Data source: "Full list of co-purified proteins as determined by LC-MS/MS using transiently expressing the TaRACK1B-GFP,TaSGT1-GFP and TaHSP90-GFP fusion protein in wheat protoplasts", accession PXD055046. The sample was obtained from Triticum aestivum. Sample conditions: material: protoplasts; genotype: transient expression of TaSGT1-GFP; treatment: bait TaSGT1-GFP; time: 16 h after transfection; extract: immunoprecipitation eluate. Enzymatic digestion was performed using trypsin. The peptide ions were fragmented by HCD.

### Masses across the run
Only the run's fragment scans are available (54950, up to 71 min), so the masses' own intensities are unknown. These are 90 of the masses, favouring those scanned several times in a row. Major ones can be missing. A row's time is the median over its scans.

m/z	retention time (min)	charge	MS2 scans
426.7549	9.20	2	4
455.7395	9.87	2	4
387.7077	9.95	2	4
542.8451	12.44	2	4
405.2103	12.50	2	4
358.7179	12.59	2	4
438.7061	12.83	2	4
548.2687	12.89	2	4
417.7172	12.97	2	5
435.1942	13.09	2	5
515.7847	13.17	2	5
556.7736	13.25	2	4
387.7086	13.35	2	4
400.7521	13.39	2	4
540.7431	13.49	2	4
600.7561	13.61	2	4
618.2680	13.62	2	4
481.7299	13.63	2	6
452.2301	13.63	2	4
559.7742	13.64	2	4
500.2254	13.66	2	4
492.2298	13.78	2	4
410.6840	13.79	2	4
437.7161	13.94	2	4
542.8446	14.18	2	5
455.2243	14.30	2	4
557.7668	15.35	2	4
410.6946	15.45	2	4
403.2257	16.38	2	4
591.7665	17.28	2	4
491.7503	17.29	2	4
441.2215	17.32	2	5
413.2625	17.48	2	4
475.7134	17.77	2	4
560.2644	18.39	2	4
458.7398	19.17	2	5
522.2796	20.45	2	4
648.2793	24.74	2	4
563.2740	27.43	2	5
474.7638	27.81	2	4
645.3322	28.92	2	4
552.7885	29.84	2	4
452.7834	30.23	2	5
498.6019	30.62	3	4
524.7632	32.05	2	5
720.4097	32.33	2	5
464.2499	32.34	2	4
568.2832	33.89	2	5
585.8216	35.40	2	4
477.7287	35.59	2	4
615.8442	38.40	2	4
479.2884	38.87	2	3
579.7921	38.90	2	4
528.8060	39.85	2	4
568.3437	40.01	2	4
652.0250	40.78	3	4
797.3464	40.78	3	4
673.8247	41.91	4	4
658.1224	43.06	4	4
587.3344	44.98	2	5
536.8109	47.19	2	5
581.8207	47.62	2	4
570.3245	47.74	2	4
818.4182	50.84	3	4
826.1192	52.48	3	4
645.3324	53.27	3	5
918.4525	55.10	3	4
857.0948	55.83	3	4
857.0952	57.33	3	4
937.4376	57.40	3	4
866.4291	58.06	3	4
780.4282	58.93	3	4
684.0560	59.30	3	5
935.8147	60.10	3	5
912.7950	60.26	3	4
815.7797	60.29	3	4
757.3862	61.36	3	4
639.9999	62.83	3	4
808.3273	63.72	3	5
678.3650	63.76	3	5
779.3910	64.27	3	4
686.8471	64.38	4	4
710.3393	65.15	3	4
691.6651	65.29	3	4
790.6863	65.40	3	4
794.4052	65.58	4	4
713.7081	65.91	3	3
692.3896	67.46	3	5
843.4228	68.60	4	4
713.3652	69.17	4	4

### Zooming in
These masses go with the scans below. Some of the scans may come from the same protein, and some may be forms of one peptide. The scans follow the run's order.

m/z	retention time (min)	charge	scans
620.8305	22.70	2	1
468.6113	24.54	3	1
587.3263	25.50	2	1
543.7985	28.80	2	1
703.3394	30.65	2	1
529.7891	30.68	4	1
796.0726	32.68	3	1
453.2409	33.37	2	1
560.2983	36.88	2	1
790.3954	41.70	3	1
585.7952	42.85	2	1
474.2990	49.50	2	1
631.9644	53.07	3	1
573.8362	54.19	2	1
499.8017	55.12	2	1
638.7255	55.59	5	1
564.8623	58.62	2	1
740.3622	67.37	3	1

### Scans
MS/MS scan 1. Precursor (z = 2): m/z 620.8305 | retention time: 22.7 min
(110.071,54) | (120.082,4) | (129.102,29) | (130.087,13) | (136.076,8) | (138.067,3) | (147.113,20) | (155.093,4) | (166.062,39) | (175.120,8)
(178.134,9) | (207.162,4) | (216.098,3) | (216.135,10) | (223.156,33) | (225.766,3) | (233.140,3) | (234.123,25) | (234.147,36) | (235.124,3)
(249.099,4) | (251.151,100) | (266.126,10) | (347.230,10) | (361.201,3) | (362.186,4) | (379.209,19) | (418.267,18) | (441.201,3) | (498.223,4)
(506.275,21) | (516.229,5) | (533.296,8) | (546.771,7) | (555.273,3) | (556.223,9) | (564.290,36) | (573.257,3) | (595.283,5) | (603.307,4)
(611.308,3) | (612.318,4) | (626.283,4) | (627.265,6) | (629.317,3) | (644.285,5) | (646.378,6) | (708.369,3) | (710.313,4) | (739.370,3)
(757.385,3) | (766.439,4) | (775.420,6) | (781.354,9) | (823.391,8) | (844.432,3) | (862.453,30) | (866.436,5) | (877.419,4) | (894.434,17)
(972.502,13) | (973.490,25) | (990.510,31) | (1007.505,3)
Matches:
- LHQSELDALSK (99%)
Peak labels:
m/z 251.151: b2
m/z 110.071: Imm-H
m/z 564.290: y10++
m/z 234.147: y2
m/z 223.156: a2
m/z 990.510: y9
m/z 862.453: y8
m/z 129.102: y1-H2O
m/z 973.490: y9-NH3
m/z 147.113: y1
m/z 379.209: b3
m/z 418.267: y4
m/z 894.434: b8
m/z 130.087: y1-NH3
m/z 972.502: y9-H2O
m/z 216.135: y2-H2O
m/z 266.126: internal-HQ
m/z 347.230: y3
m/z 823.391: b7
m/z 533.296: y5
m/z 646.378: y6
m/z 775.420: y7
m/z 866.436: a8
m/z 595.283: b5
m/z 612.318: precursor-NH3++
m/z 362.186: b3-NH3
m/z 361.201: b3-H2O
m/z 233.140: b2-H2O
m/z 708.369: b6
m/z 216.098: internal-QS

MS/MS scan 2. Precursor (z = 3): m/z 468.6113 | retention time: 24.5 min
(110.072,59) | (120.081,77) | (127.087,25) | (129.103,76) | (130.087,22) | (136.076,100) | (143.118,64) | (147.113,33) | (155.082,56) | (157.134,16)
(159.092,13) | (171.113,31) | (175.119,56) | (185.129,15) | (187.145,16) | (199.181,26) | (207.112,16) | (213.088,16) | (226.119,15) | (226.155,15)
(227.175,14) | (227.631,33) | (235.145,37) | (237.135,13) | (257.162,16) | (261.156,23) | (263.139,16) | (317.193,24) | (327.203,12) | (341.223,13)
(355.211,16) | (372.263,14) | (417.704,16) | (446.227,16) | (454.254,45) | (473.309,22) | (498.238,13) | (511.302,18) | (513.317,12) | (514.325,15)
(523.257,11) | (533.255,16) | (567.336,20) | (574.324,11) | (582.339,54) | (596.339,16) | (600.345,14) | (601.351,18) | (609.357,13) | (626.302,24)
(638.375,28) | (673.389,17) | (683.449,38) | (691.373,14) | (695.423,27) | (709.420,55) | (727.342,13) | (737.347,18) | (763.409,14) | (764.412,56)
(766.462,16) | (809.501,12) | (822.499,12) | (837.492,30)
Matches:
- GRPTVALAALHAAR (99%)
Peak labels:
m/z 110.072: Imm-H
m/z 175.119: y1
m/z 709.420: y7
m/z 582.339: b6
m/z 454.254: y4
m/z 227.631: y4++
m/z 837.492: b9
m/z 638.375: y6
m/z 695.423: b7
m/z 317.193: y3
m/z 567.336: y5
m/z 511.302: b5
m/z 355.211: y7++
m/z 766.462: b8
m/z 822.499: y8
m/z 809.501: a9
m/z 327.203: internal-ALAA

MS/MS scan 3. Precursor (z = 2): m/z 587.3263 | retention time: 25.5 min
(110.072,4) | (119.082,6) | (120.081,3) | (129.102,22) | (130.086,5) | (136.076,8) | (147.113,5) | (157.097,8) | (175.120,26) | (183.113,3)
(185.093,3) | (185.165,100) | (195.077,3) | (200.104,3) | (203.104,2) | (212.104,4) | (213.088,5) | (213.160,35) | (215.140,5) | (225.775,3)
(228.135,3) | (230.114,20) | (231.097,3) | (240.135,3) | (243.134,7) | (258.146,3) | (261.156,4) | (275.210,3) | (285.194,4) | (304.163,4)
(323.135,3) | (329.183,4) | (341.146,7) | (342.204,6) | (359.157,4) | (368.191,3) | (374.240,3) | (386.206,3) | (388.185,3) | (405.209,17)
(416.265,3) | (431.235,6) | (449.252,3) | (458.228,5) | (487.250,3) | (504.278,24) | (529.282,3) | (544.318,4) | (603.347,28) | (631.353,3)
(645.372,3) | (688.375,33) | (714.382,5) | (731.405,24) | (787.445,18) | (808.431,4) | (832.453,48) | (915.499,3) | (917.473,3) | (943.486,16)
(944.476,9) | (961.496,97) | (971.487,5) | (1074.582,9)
Matches:
- VIETQVVTER (99%)
Peak labels:
m/z 185.165: a2
m/z 961.496: y8
m/z 832.453: y7
m/z 213.160: b2
m/z 603.347: y5
m/z 175.120: y1
m/z 504.278: y4
m/z 731.405: y6
m/z 230.114: internal-TQ
m/z 405.209: y3
m/z 943.486: y8-H2O
m/z 1074.582: y9
m/z 944.476: y8-NH3
m/z 243.134: internal-IE
m/z 341.146: internal-ETQ-H2O
m/z 342.204: b3
m/z 215.140: internal-IE-CO
m/z 714.382: y6-NH3
m/z 213.088: internal-ET-H2O
m/z 458.228: internal-ETQV
m/z 359.157: internal-ETQ
m/z 212.104: internal-TQ-H2O
m/z 304.163: y2
m/z 329.183: internal-TQV
m/z 388.185: y3-NH3
m/z 487.250: y4-NH3
m/z 228.135: internal-QV
m/z 529.282: y9-NH3++
m/z 231.097: internal-ET
m/z 203.104: internal-ET-CO

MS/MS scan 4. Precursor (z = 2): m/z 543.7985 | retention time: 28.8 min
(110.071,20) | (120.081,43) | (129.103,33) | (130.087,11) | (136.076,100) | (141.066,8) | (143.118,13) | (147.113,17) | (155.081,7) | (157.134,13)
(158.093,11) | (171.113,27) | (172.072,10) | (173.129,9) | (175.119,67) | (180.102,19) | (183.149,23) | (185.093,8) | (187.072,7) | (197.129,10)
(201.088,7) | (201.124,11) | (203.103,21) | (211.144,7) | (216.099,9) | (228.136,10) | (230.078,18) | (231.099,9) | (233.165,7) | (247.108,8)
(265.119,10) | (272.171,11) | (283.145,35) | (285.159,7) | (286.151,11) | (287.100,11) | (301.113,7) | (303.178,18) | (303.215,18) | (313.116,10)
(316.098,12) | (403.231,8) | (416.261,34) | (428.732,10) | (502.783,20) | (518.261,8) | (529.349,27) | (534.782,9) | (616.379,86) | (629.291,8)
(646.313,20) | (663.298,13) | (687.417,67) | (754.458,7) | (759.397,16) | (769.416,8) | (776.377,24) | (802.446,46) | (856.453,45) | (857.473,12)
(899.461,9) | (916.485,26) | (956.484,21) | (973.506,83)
Matches:
- LGNDASILQR (99%)
Peak labels:
m/z 616.379: y5
m/z 973.506: y9
m/z 687.417: y6
m/z 175.119: y1
m/z 802.446: y7
m/z 416.261: y3
m/z 171.113: b2
m/z 529.349: y4
m/z 916.485: y8
m/z 956.484: y9-NH3
m/z 230.078: internal-ND
m/z 303.178: y2
m/z 143.118: a2
m/z 287.100: internal-GND
m/z 158.093: y1-NH3
m/z 286.151: y2-NH3
m/z 201.124: internal-SI
m/z 172.072: internal-GN
m/z 173.129: internal-SI-CO
m/z 899.461: y8-NH3
m/z 187.072: internal-DA
m/z 301.113: internal-NDA
m/z 285.159: b3

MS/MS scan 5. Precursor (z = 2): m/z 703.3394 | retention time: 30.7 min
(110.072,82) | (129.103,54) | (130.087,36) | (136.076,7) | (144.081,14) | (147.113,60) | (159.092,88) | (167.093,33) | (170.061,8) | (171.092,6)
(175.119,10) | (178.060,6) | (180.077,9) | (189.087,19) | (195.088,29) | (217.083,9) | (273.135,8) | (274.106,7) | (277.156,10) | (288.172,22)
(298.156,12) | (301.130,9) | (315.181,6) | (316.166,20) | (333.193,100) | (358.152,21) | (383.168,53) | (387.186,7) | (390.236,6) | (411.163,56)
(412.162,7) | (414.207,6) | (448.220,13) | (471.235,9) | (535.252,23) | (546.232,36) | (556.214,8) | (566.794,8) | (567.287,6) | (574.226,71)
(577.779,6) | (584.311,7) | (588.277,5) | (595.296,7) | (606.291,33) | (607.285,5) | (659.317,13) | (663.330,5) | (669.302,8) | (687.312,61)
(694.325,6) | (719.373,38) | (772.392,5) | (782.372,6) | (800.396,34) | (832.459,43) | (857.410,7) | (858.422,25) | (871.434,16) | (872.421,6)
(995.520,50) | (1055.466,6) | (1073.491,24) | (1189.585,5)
Matches:
- SEGHYIIASDWK (99%)
Peak labels:
m/z 333.193: y2
m/z 159.092: Imm-W
m/z 110.072: Imm-H
m/z 574.226: b5
m/z 687.312: b6
m/z 147.113: y1
m/z 411.163: b4
m/z 129.103: y1-H2O
m/z 383.168: a4
m/z 995.520: y8
m/z 832.459: y7
m/z 719.373: y6
m/z 546.232: a5
m/z 130.087: y1-NH3
m/z 800.396: b7
m/z 606.291: y5
m/z 167.093: internal-GH-CO
m/z 195.088: internal-GH
m/z 1073.491: b10
m/z 535.252: y4
m/z 358.152: internal-GHY
m/z 316.166: y2-NH3
m/z 189.087: a2
m/z 871.434: b8
m/z 659.317: a6
m/z 448.220: y3
m/z 277.156: internal-YI
m/z 301.130: internal-HY
m/z 217.083: b2
m/z 471.235: internal-GHYI
m/z 566.794: y9++
m/z 273.135: internal-HY-CO
m/z 556.214: b5-H2O
m/z 669.302: b6-H2O
m/z 136.076: Imm-Y
m/z 387.186: internal-IASD
m/z 274.106: b3
m/z 315.181: y2-H2O
m/z 588.277: y5-H2O

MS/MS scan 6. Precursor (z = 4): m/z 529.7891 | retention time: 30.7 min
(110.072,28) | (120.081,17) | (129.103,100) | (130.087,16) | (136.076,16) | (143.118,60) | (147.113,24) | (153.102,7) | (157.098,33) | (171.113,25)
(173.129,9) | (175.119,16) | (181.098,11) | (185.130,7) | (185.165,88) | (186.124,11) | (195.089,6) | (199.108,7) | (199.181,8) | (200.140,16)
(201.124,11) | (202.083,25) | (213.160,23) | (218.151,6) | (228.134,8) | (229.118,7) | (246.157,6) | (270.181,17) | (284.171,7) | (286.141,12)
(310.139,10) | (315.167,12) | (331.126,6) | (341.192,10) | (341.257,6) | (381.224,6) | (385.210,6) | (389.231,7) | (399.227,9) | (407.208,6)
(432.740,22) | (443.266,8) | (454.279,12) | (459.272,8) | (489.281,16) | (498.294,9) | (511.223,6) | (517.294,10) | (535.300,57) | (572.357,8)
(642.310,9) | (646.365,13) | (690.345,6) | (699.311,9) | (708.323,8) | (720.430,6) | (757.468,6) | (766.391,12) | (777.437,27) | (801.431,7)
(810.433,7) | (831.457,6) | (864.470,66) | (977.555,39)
Matches:
- VIGVEPTESNILSGGKPGPHK (99%)
Peak labels:
m/z 129.103: y1-H2O
m/z 185.165: a2
m/z 864.470: y9
m/z 143.118: internal-IG-CO
m/z 535.300: y5
m/z 977.555: y10
m/z 157.098: internal-GV
m/z 110.072: Imm-H
m/z 777.437: y8
m/z 171.113: internal-IG
m/z 202.083: internal-SN
m/z 147.113: y1
m/z 213.160: b2
m/z 432.740: y9++
m/z 270.181: b3
m/z 489.281: y10++
m/z 200.140: internal-NI-CO
m/z 130.087: y1-NH3
m/z 646.365: y13++
m/z 315.167: internal-SNI
m/z 286.141: internal-GVE
m/z 181.098: internal-PT-H2O
m/z 186.124: internal-GK
m/z 201.124: internal-LS
m/z 498.294: b5
m/z 173.129: internal-LS-CO
m/z 399.227: internal-IGVE
m/z 642.310: internal-PTESNI
m/z 228.134: internal-NI
m/z 284.171: y2
m/z 199.108: internal-PT
m/z 229.118: internal-VE
m/z 331.126: internal-ESN
m/z 381.224: y3

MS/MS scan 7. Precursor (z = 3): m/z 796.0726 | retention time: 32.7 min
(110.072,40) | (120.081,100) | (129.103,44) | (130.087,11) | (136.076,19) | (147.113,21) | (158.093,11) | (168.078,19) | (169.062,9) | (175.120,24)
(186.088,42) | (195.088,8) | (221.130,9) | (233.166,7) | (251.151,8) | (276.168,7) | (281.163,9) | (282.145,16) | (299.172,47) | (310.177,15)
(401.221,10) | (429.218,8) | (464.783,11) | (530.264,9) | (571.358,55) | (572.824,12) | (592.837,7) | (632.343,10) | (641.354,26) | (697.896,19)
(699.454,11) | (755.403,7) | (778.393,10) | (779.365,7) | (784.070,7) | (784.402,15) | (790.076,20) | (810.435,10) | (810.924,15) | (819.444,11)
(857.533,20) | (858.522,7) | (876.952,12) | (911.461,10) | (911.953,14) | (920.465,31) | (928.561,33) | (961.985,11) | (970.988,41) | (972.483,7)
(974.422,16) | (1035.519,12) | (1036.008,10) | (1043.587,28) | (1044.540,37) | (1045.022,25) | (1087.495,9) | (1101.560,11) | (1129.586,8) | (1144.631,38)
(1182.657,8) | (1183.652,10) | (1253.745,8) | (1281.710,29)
Matches:
- QGLFTSDQDLHTDAGTKPVVTR (99%)
Peak labels:
m/z 120.081: Imm-F
m/z 571.358: y5
m/z 299.172: b3
m/z 186.088: b2
m/z 970.988: y18++
m/z 110.072: Imm-H
m/z 1144.631: y11
m/z 1044.540: y19++
m/z 928.561: y9
m/z 920.465: y17++
m/z 1281.710: y12
m/z 1043.587: y10
m/z 641.354: y12++
m/z 175.120: y1
m/z 790.076: precursor-H2O+++
m/z 857.533: y8
m/z 697.896: y13++
m/z 168.078: b2-H2O
m/z 974.422: b9-H2O
m/z 282.145: b3-NH3
m/z 810.924: y15-NH3++
m/z 911.953: y17-NH3++
m/z 572.824: y11++
m/z 876.952: y16++
m/z 1035.519: y19-H2O++
m/z 819.444: y15++
m/z 464.783: y9++
m/z 158.093: a2
m/z 699.454: y6
m/z 961.985: y18-H2O++
m/z 632.343: y12-H2O++
m/z 911.461: y17-H2O++
m/z 1036.008: y19-NH3++
m/z 810.435: y15-H2O++
m/z 281.163: b3-H2O
m/z 1087.495: b10-H2O
m/z 530.264: b5-NH3
m/z 169.062: b2-NH3
m/z 251.151: internal-LH
m/z 429.218: b4-NH3
m/z 1129.586: y21++
m/z 755.403: y14++
m/z 276.168: y2

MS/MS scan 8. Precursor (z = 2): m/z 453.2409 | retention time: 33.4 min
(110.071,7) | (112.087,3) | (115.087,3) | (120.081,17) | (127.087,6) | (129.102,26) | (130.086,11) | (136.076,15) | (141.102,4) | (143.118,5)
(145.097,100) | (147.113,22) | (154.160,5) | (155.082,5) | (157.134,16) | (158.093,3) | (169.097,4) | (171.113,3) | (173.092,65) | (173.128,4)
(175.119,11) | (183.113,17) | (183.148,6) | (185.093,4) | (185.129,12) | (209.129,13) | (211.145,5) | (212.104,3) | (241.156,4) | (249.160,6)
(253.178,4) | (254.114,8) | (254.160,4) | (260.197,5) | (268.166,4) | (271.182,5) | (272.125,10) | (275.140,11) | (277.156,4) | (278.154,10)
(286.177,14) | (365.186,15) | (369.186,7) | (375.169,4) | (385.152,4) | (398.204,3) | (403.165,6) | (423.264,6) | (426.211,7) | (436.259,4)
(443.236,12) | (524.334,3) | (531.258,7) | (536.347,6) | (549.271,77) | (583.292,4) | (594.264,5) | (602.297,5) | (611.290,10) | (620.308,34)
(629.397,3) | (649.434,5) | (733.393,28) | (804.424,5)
Matches:
- TALAPSSMK (99%)
Peak labels:
m/z 145.097: a2
m/z 549.271: y5
m/z 173.092: b2
m/z 620.308: y6
m/z 733.393: y7
m/z 129.102: y1-H2O
m/z 147.113: y1
m/z 157.134: internal-AL-CO
m/z 365.186: y3
m/z 286.177: b3
m/z 185.129: internal-AL
m/z 275.140: y5++
m/z 130.086: y1-NH3
m/z 272.125: internal-PSS
m/z 278.154: y2
m/z 254.114: internal-PSS-H2O
m/z 531.258: y5-H2O
m/z 403.165: internal-PSSM
m/z 155.082: b2-H2O
m/z 602.297: y6-H2O
m/z 804.424: y8
m/z 185.093: internal-PS
m/z 268.166: b3-H2O
m/z 436.259: b5-H2O
m/z 141.102: internal-AP-CO
m/z 169.097: internal-AP

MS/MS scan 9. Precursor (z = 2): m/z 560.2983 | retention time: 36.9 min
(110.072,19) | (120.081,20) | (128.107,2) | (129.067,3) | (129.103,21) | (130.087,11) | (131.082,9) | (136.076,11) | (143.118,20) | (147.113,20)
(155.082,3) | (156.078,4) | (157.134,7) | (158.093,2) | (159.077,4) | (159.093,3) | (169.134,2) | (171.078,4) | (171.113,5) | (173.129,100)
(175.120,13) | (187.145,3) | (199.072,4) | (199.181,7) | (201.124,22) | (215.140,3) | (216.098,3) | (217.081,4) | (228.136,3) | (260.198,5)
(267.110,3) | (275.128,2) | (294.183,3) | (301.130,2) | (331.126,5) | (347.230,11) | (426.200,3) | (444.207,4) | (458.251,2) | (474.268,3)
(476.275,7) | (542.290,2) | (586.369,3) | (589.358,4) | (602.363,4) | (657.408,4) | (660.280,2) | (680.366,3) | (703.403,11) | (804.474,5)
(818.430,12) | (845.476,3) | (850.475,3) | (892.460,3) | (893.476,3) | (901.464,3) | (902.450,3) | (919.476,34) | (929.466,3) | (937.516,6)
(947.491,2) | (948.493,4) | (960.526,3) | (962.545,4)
Matches:
- SLTDNLESIK (99%)
Peak labels:
m/z 173.129: a2
m/z 919.476: y8
m/z 201.124: b2
m/z 129.103: y1-H2O
m/z 147.113: y1
m/z 818.430: y7
m/z 347.230: y3
m/z 130.087: y1-NH3
m/z 703.403: y6
m/z 476.275: y4
m/z 260.198: y2
m/z 331.126: internal-TDN
m/z 589.358: y5
m/z 444.207: internal-LTDN
m/z 217.081: internal-TD
m/z 199.072: internal-TD-H2O
m/z 215.140: internal-LT
m/z 902.450: y8-NH3
m/z 901.464: y8-H2O
m/z 228.136: internal-NL
m/z 187.145: internal-LT-CO

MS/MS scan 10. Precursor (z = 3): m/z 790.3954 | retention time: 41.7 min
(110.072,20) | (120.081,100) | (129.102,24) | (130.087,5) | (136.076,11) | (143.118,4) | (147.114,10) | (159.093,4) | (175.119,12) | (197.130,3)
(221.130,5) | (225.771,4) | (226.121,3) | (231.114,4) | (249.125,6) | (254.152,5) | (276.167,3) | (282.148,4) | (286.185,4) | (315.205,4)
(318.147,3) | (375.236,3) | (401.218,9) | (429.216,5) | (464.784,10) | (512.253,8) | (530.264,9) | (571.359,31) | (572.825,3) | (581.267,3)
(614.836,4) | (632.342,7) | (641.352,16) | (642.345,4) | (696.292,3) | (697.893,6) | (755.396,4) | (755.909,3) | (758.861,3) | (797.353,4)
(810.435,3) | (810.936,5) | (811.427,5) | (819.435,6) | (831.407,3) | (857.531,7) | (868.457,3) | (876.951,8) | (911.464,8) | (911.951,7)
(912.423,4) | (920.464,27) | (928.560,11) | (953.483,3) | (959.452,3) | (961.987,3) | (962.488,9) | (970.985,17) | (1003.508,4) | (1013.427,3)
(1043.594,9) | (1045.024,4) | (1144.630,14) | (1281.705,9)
Compared with scan 7, this peptide measures about 17.03 Da lighter. Shared peaks include that scan's y12, y12++, y13++, y14++, y15++, y16++, y17++ and y18++. Shifted by that mass: scan 7's b3 to 282.148.
Matches:
- (-17.03)-QGLFTSDQDLHTDAGTKPVVTR (99%)
Peak labels:
m/z 120.081: Imm-F
m/z 571.359: y5
m/z 920.464: y17++
m/z 110.072: Imm-H
m/z 970.985: y18++
m/z 641.352: y12++
m/z 1144.630: y11
m/z 175.119: y1
m/z 928.560: y9
m/z 464.784: y9++
m/z 401.218: a4
m/z 962.488: y18-NH3++
m/z 1043.594: y10
m/z 1281.705: y12
m/z 530.264: b5
m/z 911.464: y17-H2O++
m/z 876.951: y16++
m/z 512.253: b5-H2O
m/z 632.342: y12-H2O++
m/z 911.951: y17-NH3++
m/z 857.531: y8
m/z 249.125: internal-FT
m/z 697.893: y13++
m/z 819.435: y15++
m/z 810.936: y15-NH3++
m/z 221.130: internal-FT-CO
m/z 254.152: a3
m/z 429.216: b4
m/z 755.396: y14++
m/z 231.114: internal-FT-H2O
m/z 286.185: y5++
m/z 282.148: b3
m/z 961.987: y18-H2O++
m/z 197.130: internal-PV
m/z 276.167: y2
m/z 375.236: y3
m/z 810.435: y15-H2O++
m/z 572.825: y11++

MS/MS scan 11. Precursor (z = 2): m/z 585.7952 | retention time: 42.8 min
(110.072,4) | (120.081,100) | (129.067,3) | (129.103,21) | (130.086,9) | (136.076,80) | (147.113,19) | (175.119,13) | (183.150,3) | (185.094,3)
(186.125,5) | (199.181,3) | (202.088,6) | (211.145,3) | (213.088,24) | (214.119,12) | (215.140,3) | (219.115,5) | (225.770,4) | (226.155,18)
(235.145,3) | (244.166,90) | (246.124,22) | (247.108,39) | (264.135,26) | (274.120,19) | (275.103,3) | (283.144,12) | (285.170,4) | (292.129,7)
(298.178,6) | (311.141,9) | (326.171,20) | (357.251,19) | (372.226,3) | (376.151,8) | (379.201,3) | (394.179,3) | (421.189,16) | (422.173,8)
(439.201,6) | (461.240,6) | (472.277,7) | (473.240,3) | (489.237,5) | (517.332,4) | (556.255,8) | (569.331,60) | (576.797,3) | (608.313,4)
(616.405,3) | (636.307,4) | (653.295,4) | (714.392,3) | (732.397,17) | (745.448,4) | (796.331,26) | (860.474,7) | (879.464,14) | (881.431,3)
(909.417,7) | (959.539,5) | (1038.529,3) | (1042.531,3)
Matches:
- QYFYPDLPK (99%)
Peak labels:
m/z 120.081: Imm-F
m/z 244.166: y2
m/z 136.076: Imm-Y
m/z 569.331: y5
m/z 796.331: b6-H2O
m/z 264.135: a2
m/z 213.088: internal-PD
m/z 129.103: y1-H2O
m/z 326.171: internal-PDL
m/z 274.120: b2-H2O
m/z 357.251: y3
m/z 147.113: y1
m/z 226.155: y2-H2O
m/z 732.397: y6
m/z 421.189: b3-H2O
m/z 879.464: y7
m/z 283.144: internal-YF-CO
m/z 311.141: internal-YF
m/z 130.086: y1-NH3
m/z 376.151: internal-YPD
m/z 422.173: b3-NH3
m/z 292.129: b2
m/z 909.417: b7-H2O
m/z 472.277: y4
m/z 439.201: b3
m/z 489.237: internal-YPDL
m/z 285.170: y5++
m/z 183.150: internal-LP-CO
m/z 211.145: internal-LP
m/z 576.797: precursor-H2O++
m/z 275.103: b2-NH3
m/z 185.094: internal-PD-CO
m/z 714.392: y6-H2O
m/z 1042.531: y8

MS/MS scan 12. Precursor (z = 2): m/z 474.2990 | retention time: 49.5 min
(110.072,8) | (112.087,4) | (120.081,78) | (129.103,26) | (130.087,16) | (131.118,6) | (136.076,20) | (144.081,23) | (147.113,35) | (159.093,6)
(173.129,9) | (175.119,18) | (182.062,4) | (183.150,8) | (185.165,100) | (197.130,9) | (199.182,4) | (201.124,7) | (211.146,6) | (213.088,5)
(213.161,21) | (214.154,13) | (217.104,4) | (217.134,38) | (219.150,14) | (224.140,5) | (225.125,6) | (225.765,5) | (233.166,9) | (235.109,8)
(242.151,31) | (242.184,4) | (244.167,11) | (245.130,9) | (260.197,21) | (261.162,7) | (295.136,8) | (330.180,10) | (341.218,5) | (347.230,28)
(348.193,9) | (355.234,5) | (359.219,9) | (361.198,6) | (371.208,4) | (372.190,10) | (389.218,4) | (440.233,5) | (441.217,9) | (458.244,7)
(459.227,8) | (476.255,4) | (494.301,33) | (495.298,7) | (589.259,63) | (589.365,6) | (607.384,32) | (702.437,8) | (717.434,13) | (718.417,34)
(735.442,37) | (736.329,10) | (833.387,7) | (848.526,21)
Matches:
- VLQIFSLK (50%)
- VLQLFSLK (50%)
Leucine and isoleucine cannot be told apart here.
Peak labels (best match):
m/z 185.165: a2
m/z 120.081: Imm-F
m/z 735.442: y6
m/z 147.113: y1
m/z 718.417: y6-NH3
m/z 494.301: y4
m/z 607.384: y5
m/z 242.151: internal-LQ
m/z 347.230: y3
m/z 129.103: y1-H2O
m/z 213.161: b2
m/z 260.197: y2
m/z 848.526: y7
m/z 130.087: y1-NH3
m/z 717.434: y6-H2O
m/z 214.154: internal-LQ-CO
m/z 330.180: internal-IFS-H2O
m/z 173.129: internal-SL-CO
m/z 233.166: internal-IF-CO
m/z 348.193: internal-IFS
m/z 359.219: y6-H2O++
m/z 235.109: internal-FS
m/z 261.162: internal-IF
m/z 201.124: internal-SL
m/z 355.234: internal-LQI
m/z 341.218: b3
m/z 476.255: internal-QIFS
m/z 389.218: internal-QIF

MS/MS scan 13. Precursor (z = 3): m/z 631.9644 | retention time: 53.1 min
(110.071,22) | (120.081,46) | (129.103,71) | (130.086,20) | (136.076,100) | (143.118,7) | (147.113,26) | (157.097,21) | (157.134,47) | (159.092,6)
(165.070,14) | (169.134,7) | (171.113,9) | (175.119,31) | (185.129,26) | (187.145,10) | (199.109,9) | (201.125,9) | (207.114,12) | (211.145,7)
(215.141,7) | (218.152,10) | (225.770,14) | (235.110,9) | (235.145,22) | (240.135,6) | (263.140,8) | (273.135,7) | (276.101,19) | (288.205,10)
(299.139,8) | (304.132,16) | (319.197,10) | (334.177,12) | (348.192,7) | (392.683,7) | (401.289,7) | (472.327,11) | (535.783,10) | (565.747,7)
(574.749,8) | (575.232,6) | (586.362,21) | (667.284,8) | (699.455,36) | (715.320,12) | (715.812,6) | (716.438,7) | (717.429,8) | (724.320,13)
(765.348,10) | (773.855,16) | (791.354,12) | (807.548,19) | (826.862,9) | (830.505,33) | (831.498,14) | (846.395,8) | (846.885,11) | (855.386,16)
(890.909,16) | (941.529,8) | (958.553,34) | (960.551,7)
Matches:
- LAYVALDYEQELETAK plus a calcium ion in place of two protons (+37.947 Da), site not determined (90%)
Peak labels:
m/z 136.076: Imm-Y
m/z 129.103: y1-H2O
m/z 157.134: a2
m/z 147.113: y1
m/z 185.129: b2
m/z 130.086: y1-NH3
m/z 890.909: y15++
m/z 855.386: y14++
m/z 773.855: y13++
m/z 724.320: y12++
m/z 334.177: internal-AYV
m/z 715.320: y12-H2O++
m/z 846.885: y14-NH3++
m/z 319.197: y3
m/z 218.152: y2
m/z 765.348: y13-NH3++
m/z 201.125: y2-NH3
m/z 574.749: y9++
m/z 348.192: b3
m/z 565.747: y9-H2O++
m/z 715.812: y12-NH3++

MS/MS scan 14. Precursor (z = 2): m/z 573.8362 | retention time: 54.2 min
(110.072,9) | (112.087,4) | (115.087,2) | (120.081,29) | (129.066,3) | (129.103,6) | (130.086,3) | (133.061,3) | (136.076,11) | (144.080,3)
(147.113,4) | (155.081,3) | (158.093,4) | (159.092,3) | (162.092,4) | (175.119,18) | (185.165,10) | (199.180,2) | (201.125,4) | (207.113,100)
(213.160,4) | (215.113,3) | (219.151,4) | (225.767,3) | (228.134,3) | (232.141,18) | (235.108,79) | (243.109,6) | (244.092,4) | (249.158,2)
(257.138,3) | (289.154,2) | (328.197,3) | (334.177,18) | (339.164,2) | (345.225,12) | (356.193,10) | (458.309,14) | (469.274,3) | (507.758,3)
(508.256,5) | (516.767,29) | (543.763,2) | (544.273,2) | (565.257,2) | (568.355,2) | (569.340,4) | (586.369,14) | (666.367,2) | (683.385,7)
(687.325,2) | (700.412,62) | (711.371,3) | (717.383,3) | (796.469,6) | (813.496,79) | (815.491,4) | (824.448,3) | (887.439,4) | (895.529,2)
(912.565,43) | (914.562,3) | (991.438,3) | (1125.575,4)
Matches:
- SFVLNQLLGR (99%)
Peak labels:
m/z 207.113: a2
m/z 235.108: b2
m/z 813.496: y7
m/z 700.412: y6
m/z 912.565: y8
m/z 120.081: Imm-F
m/z 334.177: b3
m/z 175.119: y1
m/z 232.141: y2
m/z 458.309: y4
m/z 586.369: y5
m/z 345.225: y3
m/z 185.165: internal-VL-CO
m/z 356.193: internal-LNQ
m/z 683.385: y6-NH3
m/z 243.109: internal-NQ
m/z 796.469: y7-NH3
m/z 213.160: internal-VL
m/z 158.093: y1-NH3
m/z 569.340: y5-NH3
m/z 112.087: Imm-R-NH3
m/z 228.134: internal-LN
m/z 328.197: y3-NH3
m/z 215.113: y2-NH3
m/z 544.273: b5-NH3

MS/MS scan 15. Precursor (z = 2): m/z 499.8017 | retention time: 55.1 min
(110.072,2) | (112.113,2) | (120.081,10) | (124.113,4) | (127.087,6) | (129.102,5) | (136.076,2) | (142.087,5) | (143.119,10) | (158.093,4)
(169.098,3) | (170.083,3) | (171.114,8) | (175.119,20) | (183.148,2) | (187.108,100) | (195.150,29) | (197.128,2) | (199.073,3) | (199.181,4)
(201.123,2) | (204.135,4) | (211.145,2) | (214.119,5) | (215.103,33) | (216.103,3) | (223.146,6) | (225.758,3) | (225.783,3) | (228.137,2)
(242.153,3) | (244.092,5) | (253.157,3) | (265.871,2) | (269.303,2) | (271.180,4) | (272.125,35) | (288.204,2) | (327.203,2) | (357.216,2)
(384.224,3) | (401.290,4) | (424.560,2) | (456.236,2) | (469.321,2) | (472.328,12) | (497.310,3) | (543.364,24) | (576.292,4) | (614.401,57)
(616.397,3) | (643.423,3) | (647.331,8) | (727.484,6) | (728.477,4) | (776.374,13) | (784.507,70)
Matches:
- DVGLAAALLR (99%)
Peak labels:
m/z 187.108: a2
m/z 784.507: y8
m/z 614.401: y6
m/z 272.125: b3
m/z 215.103: b2
m/z 543.364: y5
m/z 175.119: y1
m/z 472.328: y4
m/z 143.119: internal-GL-CO
m/z 171.114: internal-GL
m/z 727.484: y7
m/z 214.119: internal-AAA
m/z 158.093: y1-NH3
m/z 271.180: y2-NH3
m/z 401.290: y3
m/z 242.153: internal-GLA
m/z 327.203: internal-LAAA
m/z 288.204: y2

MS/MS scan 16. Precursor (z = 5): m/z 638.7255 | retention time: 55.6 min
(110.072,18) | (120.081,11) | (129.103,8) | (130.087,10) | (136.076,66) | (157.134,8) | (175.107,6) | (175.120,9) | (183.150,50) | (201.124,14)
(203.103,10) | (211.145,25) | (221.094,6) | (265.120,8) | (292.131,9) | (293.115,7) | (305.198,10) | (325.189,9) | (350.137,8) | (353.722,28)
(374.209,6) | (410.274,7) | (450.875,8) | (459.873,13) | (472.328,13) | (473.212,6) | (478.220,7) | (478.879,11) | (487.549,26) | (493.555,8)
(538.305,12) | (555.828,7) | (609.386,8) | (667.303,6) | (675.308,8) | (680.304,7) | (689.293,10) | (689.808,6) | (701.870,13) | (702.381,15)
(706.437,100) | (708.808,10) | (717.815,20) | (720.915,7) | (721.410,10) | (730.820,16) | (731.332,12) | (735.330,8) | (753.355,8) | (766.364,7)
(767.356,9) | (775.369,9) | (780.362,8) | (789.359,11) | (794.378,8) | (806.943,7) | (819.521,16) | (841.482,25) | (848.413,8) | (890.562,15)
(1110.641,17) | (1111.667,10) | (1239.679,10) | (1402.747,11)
Matches:
- TTGIVLDSGDGVSHTVPIYEGYALPHAILR with a potassium ion in place of a proton (+37.956 Da) (unlocalised) (40%)
- something unlisted (60%)
Peak labels:
m/z 706.437: y6
m/z 136.076: Imm-Y
m/z 183.150: internal-PI-CO
m/z 353.722: y6++
m/z 211.145: internal-PI
m/z 110.072: Imm-H
m/z 1110.641: y10
m/z 730.820: b15-H2O++
m/z 819.521: y7
m/z 890.562: y8
m/z 201.124: internal-TV
m/z 701.870: y12++
m/z 472.328: y4
m/z 538.305: y14+++
m/z 789.359: b16++
m/z 1402.747: y12
m/z 203.103: b2
m/z 689.293: b14++
m/z 1239.679: y11
m/z 305.198: y5++
m/z 292.131: internal-GYA
m/z 175.120: y1
m/z 609.386: y5
m/z 350.137: internal-YEG
m/z 780.362: b16-H2O++
m/z 265.120: internal-YE-CO
m/z 680.304: b14-H2O++
m/z 555.828: y10++
m/z 806.943: y14++
m/z 293.115: internal-YE
m/z 374.209: internal-PIY
m/z 175.107: a2
m/z 221.094: internal-GY

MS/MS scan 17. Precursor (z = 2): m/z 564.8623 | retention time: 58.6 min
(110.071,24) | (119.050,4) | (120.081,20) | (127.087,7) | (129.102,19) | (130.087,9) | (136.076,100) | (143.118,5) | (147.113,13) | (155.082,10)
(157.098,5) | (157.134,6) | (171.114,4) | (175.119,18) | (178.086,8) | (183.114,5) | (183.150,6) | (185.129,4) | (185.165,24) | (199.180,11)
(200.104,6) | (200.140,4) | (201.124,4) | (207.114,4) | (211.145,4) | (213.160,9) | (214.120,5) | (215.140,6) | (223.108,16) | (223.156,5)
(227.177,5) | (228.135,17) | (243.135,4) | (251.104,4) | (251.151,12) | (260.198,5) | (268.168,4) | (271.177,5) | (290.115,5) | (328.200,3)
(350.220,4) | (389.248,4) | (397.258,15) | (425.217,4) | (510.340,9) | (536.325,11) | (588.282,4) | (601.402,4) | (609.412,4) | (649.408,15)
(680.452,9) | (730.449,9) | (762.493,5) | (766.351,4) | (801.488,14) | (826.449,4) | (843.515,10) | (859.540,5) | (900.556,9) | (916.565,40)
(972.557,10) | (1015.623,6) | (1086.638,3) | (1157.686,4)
Matches:
- IVGPILFTLR (99%)
Peak labels:
m/z 916.565: y8
m/z 185.165: a2
m/z 120.081: Imm-F
m/z 175.119: y1
m/z 649.408: y5
m/z 536.325: y4
m/z 213.160: b2
m/z 1015.623: y9
m/z 859.540: y7
m/z 762.493: y6
m/z 271.177: y2-NH3
m/z 268.168: internal-GPI
m/z 389.248: y3
Probably co-isolated: YSGVGAAIEYAVLHLK/3 at m/z 564.31, with y1 147.113, b2 251.104, y2 260.198, y3 397.258, y4 510.340, y5 609.412, y7 843.515, y8 972.557

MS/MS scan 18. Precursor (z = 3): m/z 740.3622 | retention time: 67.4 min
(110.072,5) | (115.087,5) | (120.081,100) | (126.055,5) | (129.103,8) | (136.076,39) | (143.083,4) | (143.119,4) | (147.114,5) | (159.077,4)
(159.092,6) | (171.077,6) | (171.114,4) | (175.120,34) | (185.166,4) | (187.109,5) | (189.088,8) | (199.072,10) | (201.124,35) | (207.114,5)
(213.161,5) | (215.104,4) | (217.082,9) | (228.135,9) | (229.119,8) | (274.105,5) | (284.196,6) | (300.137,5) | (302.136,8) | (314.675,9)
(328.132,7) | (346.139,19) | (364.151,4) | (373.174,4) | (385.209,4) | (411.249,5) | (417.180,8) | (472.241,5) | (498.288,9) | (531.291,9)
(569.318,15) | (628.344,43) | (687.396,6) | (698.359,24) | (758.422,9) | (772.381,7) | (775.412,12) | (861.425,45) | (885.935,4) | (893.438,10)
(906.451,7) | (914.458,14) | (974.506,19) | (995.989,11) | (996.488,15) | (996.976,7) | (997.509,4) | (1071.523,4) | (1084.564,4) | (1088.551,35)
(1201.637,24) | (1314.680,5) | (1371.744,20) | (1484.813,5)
Matches: no peptide assigned

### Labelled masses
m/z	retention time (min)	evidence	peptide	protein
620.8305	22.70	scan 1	LHQSELDALSK	GB1/RHD3-type G domain-containing protein (A0A3B6A2A1)
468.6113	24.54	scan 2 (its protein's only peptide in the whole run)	GRPTVALAALHAAR	Pentacotripeptide-repeat region of PRORP domain-containing protein (A0A9R1J826) (rests on one peptide)
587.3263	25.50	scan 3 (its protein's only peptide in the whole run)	VIETQVVTER	Glycine-rich RNA-binding protein (A0A3B6C520) (rests on one peptide)
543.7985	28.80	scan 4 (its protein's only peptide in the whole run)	LGNDASILQR	DUF642 domain-containing protein (A0A3B6RPZ4) (rests on one peptide)
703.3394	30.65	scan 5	SEGHYIIASDWK	NAD-dependent epimerase/dehydratase domain-containing protein (A0A0C4BIT2)
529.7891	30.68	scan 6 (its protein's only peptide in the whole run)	VIGVEPTESNILSGGKPGPHK	cysteine synthase (A0A077RQ49) (rests on one peptide)
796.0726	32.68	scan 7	QGLFTSDQDLHTDAGTKPVVTR	Peroxidase (A0A9R1FDA1)
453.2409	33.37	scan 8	TALAPSSMK	Actin (A0A9R1KWK8)
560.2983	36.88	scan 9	SLTDNLESIK	GB1/RHD3-type G domain-containing protein (A0A3B6A2A1)
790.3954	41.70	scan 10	(-17.03)-QGLFTSDQDLHTDAGTKPVVTR	Peroxidase (A0A9R1FDA1)
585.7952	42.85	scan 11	QYFYPDLPK	-
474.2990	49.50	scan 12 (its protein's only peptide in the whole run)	VLQIFSLK (I or L uncertain)	DUF6598 domain-containing protein (A0A3B6SKX0) (rests on one peptide)
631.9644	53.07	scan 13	LAYVALDYEQELETAK + a calcium ion in place of two protons (+37.947 Da) (site open)	Actin (A0A9R1KWK8)
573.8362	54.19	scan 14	SFVLNQLLGR	GB1/RHD3-type G domain-containing protein (A0A3B6A2A1)
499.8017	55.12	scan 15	DVGLAAALLR	Peroxidase (A0A9R1FDA1)
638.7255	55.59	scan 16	TTGIVLDSGDGVSHTVPIYEGYALPHAILR, carrying a potassium ion in place of a proton (+37.956 Da) at an undetermined site (only a guess)	Actin (A0A9R1KWK8), if the peptide is right
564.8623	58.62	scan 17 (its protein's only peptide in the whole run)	IVGPILFTLR	AP-3 complex subunit beta (A0A9R1FS02) (rests on one peptide)
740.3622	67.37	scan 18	unknown	-

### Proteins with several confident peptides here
- Scans 1, 9 and 14: 3 peptides of GB1/RHD3-type G domain-containing protein (LOC123183089, A0A3B6A2A1). These scans cover residues 82-91, 742-751 and 855-865 of its 1069 residues.
- Scans 7, 10 and 15: 2 peptides of Peroxidase (CFC21_038425, A0A9R1FDA1). These scans cover residues 112-121 and 320-341 of its 403 residues.
- Scans 8 and 13: 2 peptides of Actin (CFC21_074744, A0A9R1KWK8). These scans cover residues 218-233 and 320-328 of its 377 residues. Scan 16 may belong here too.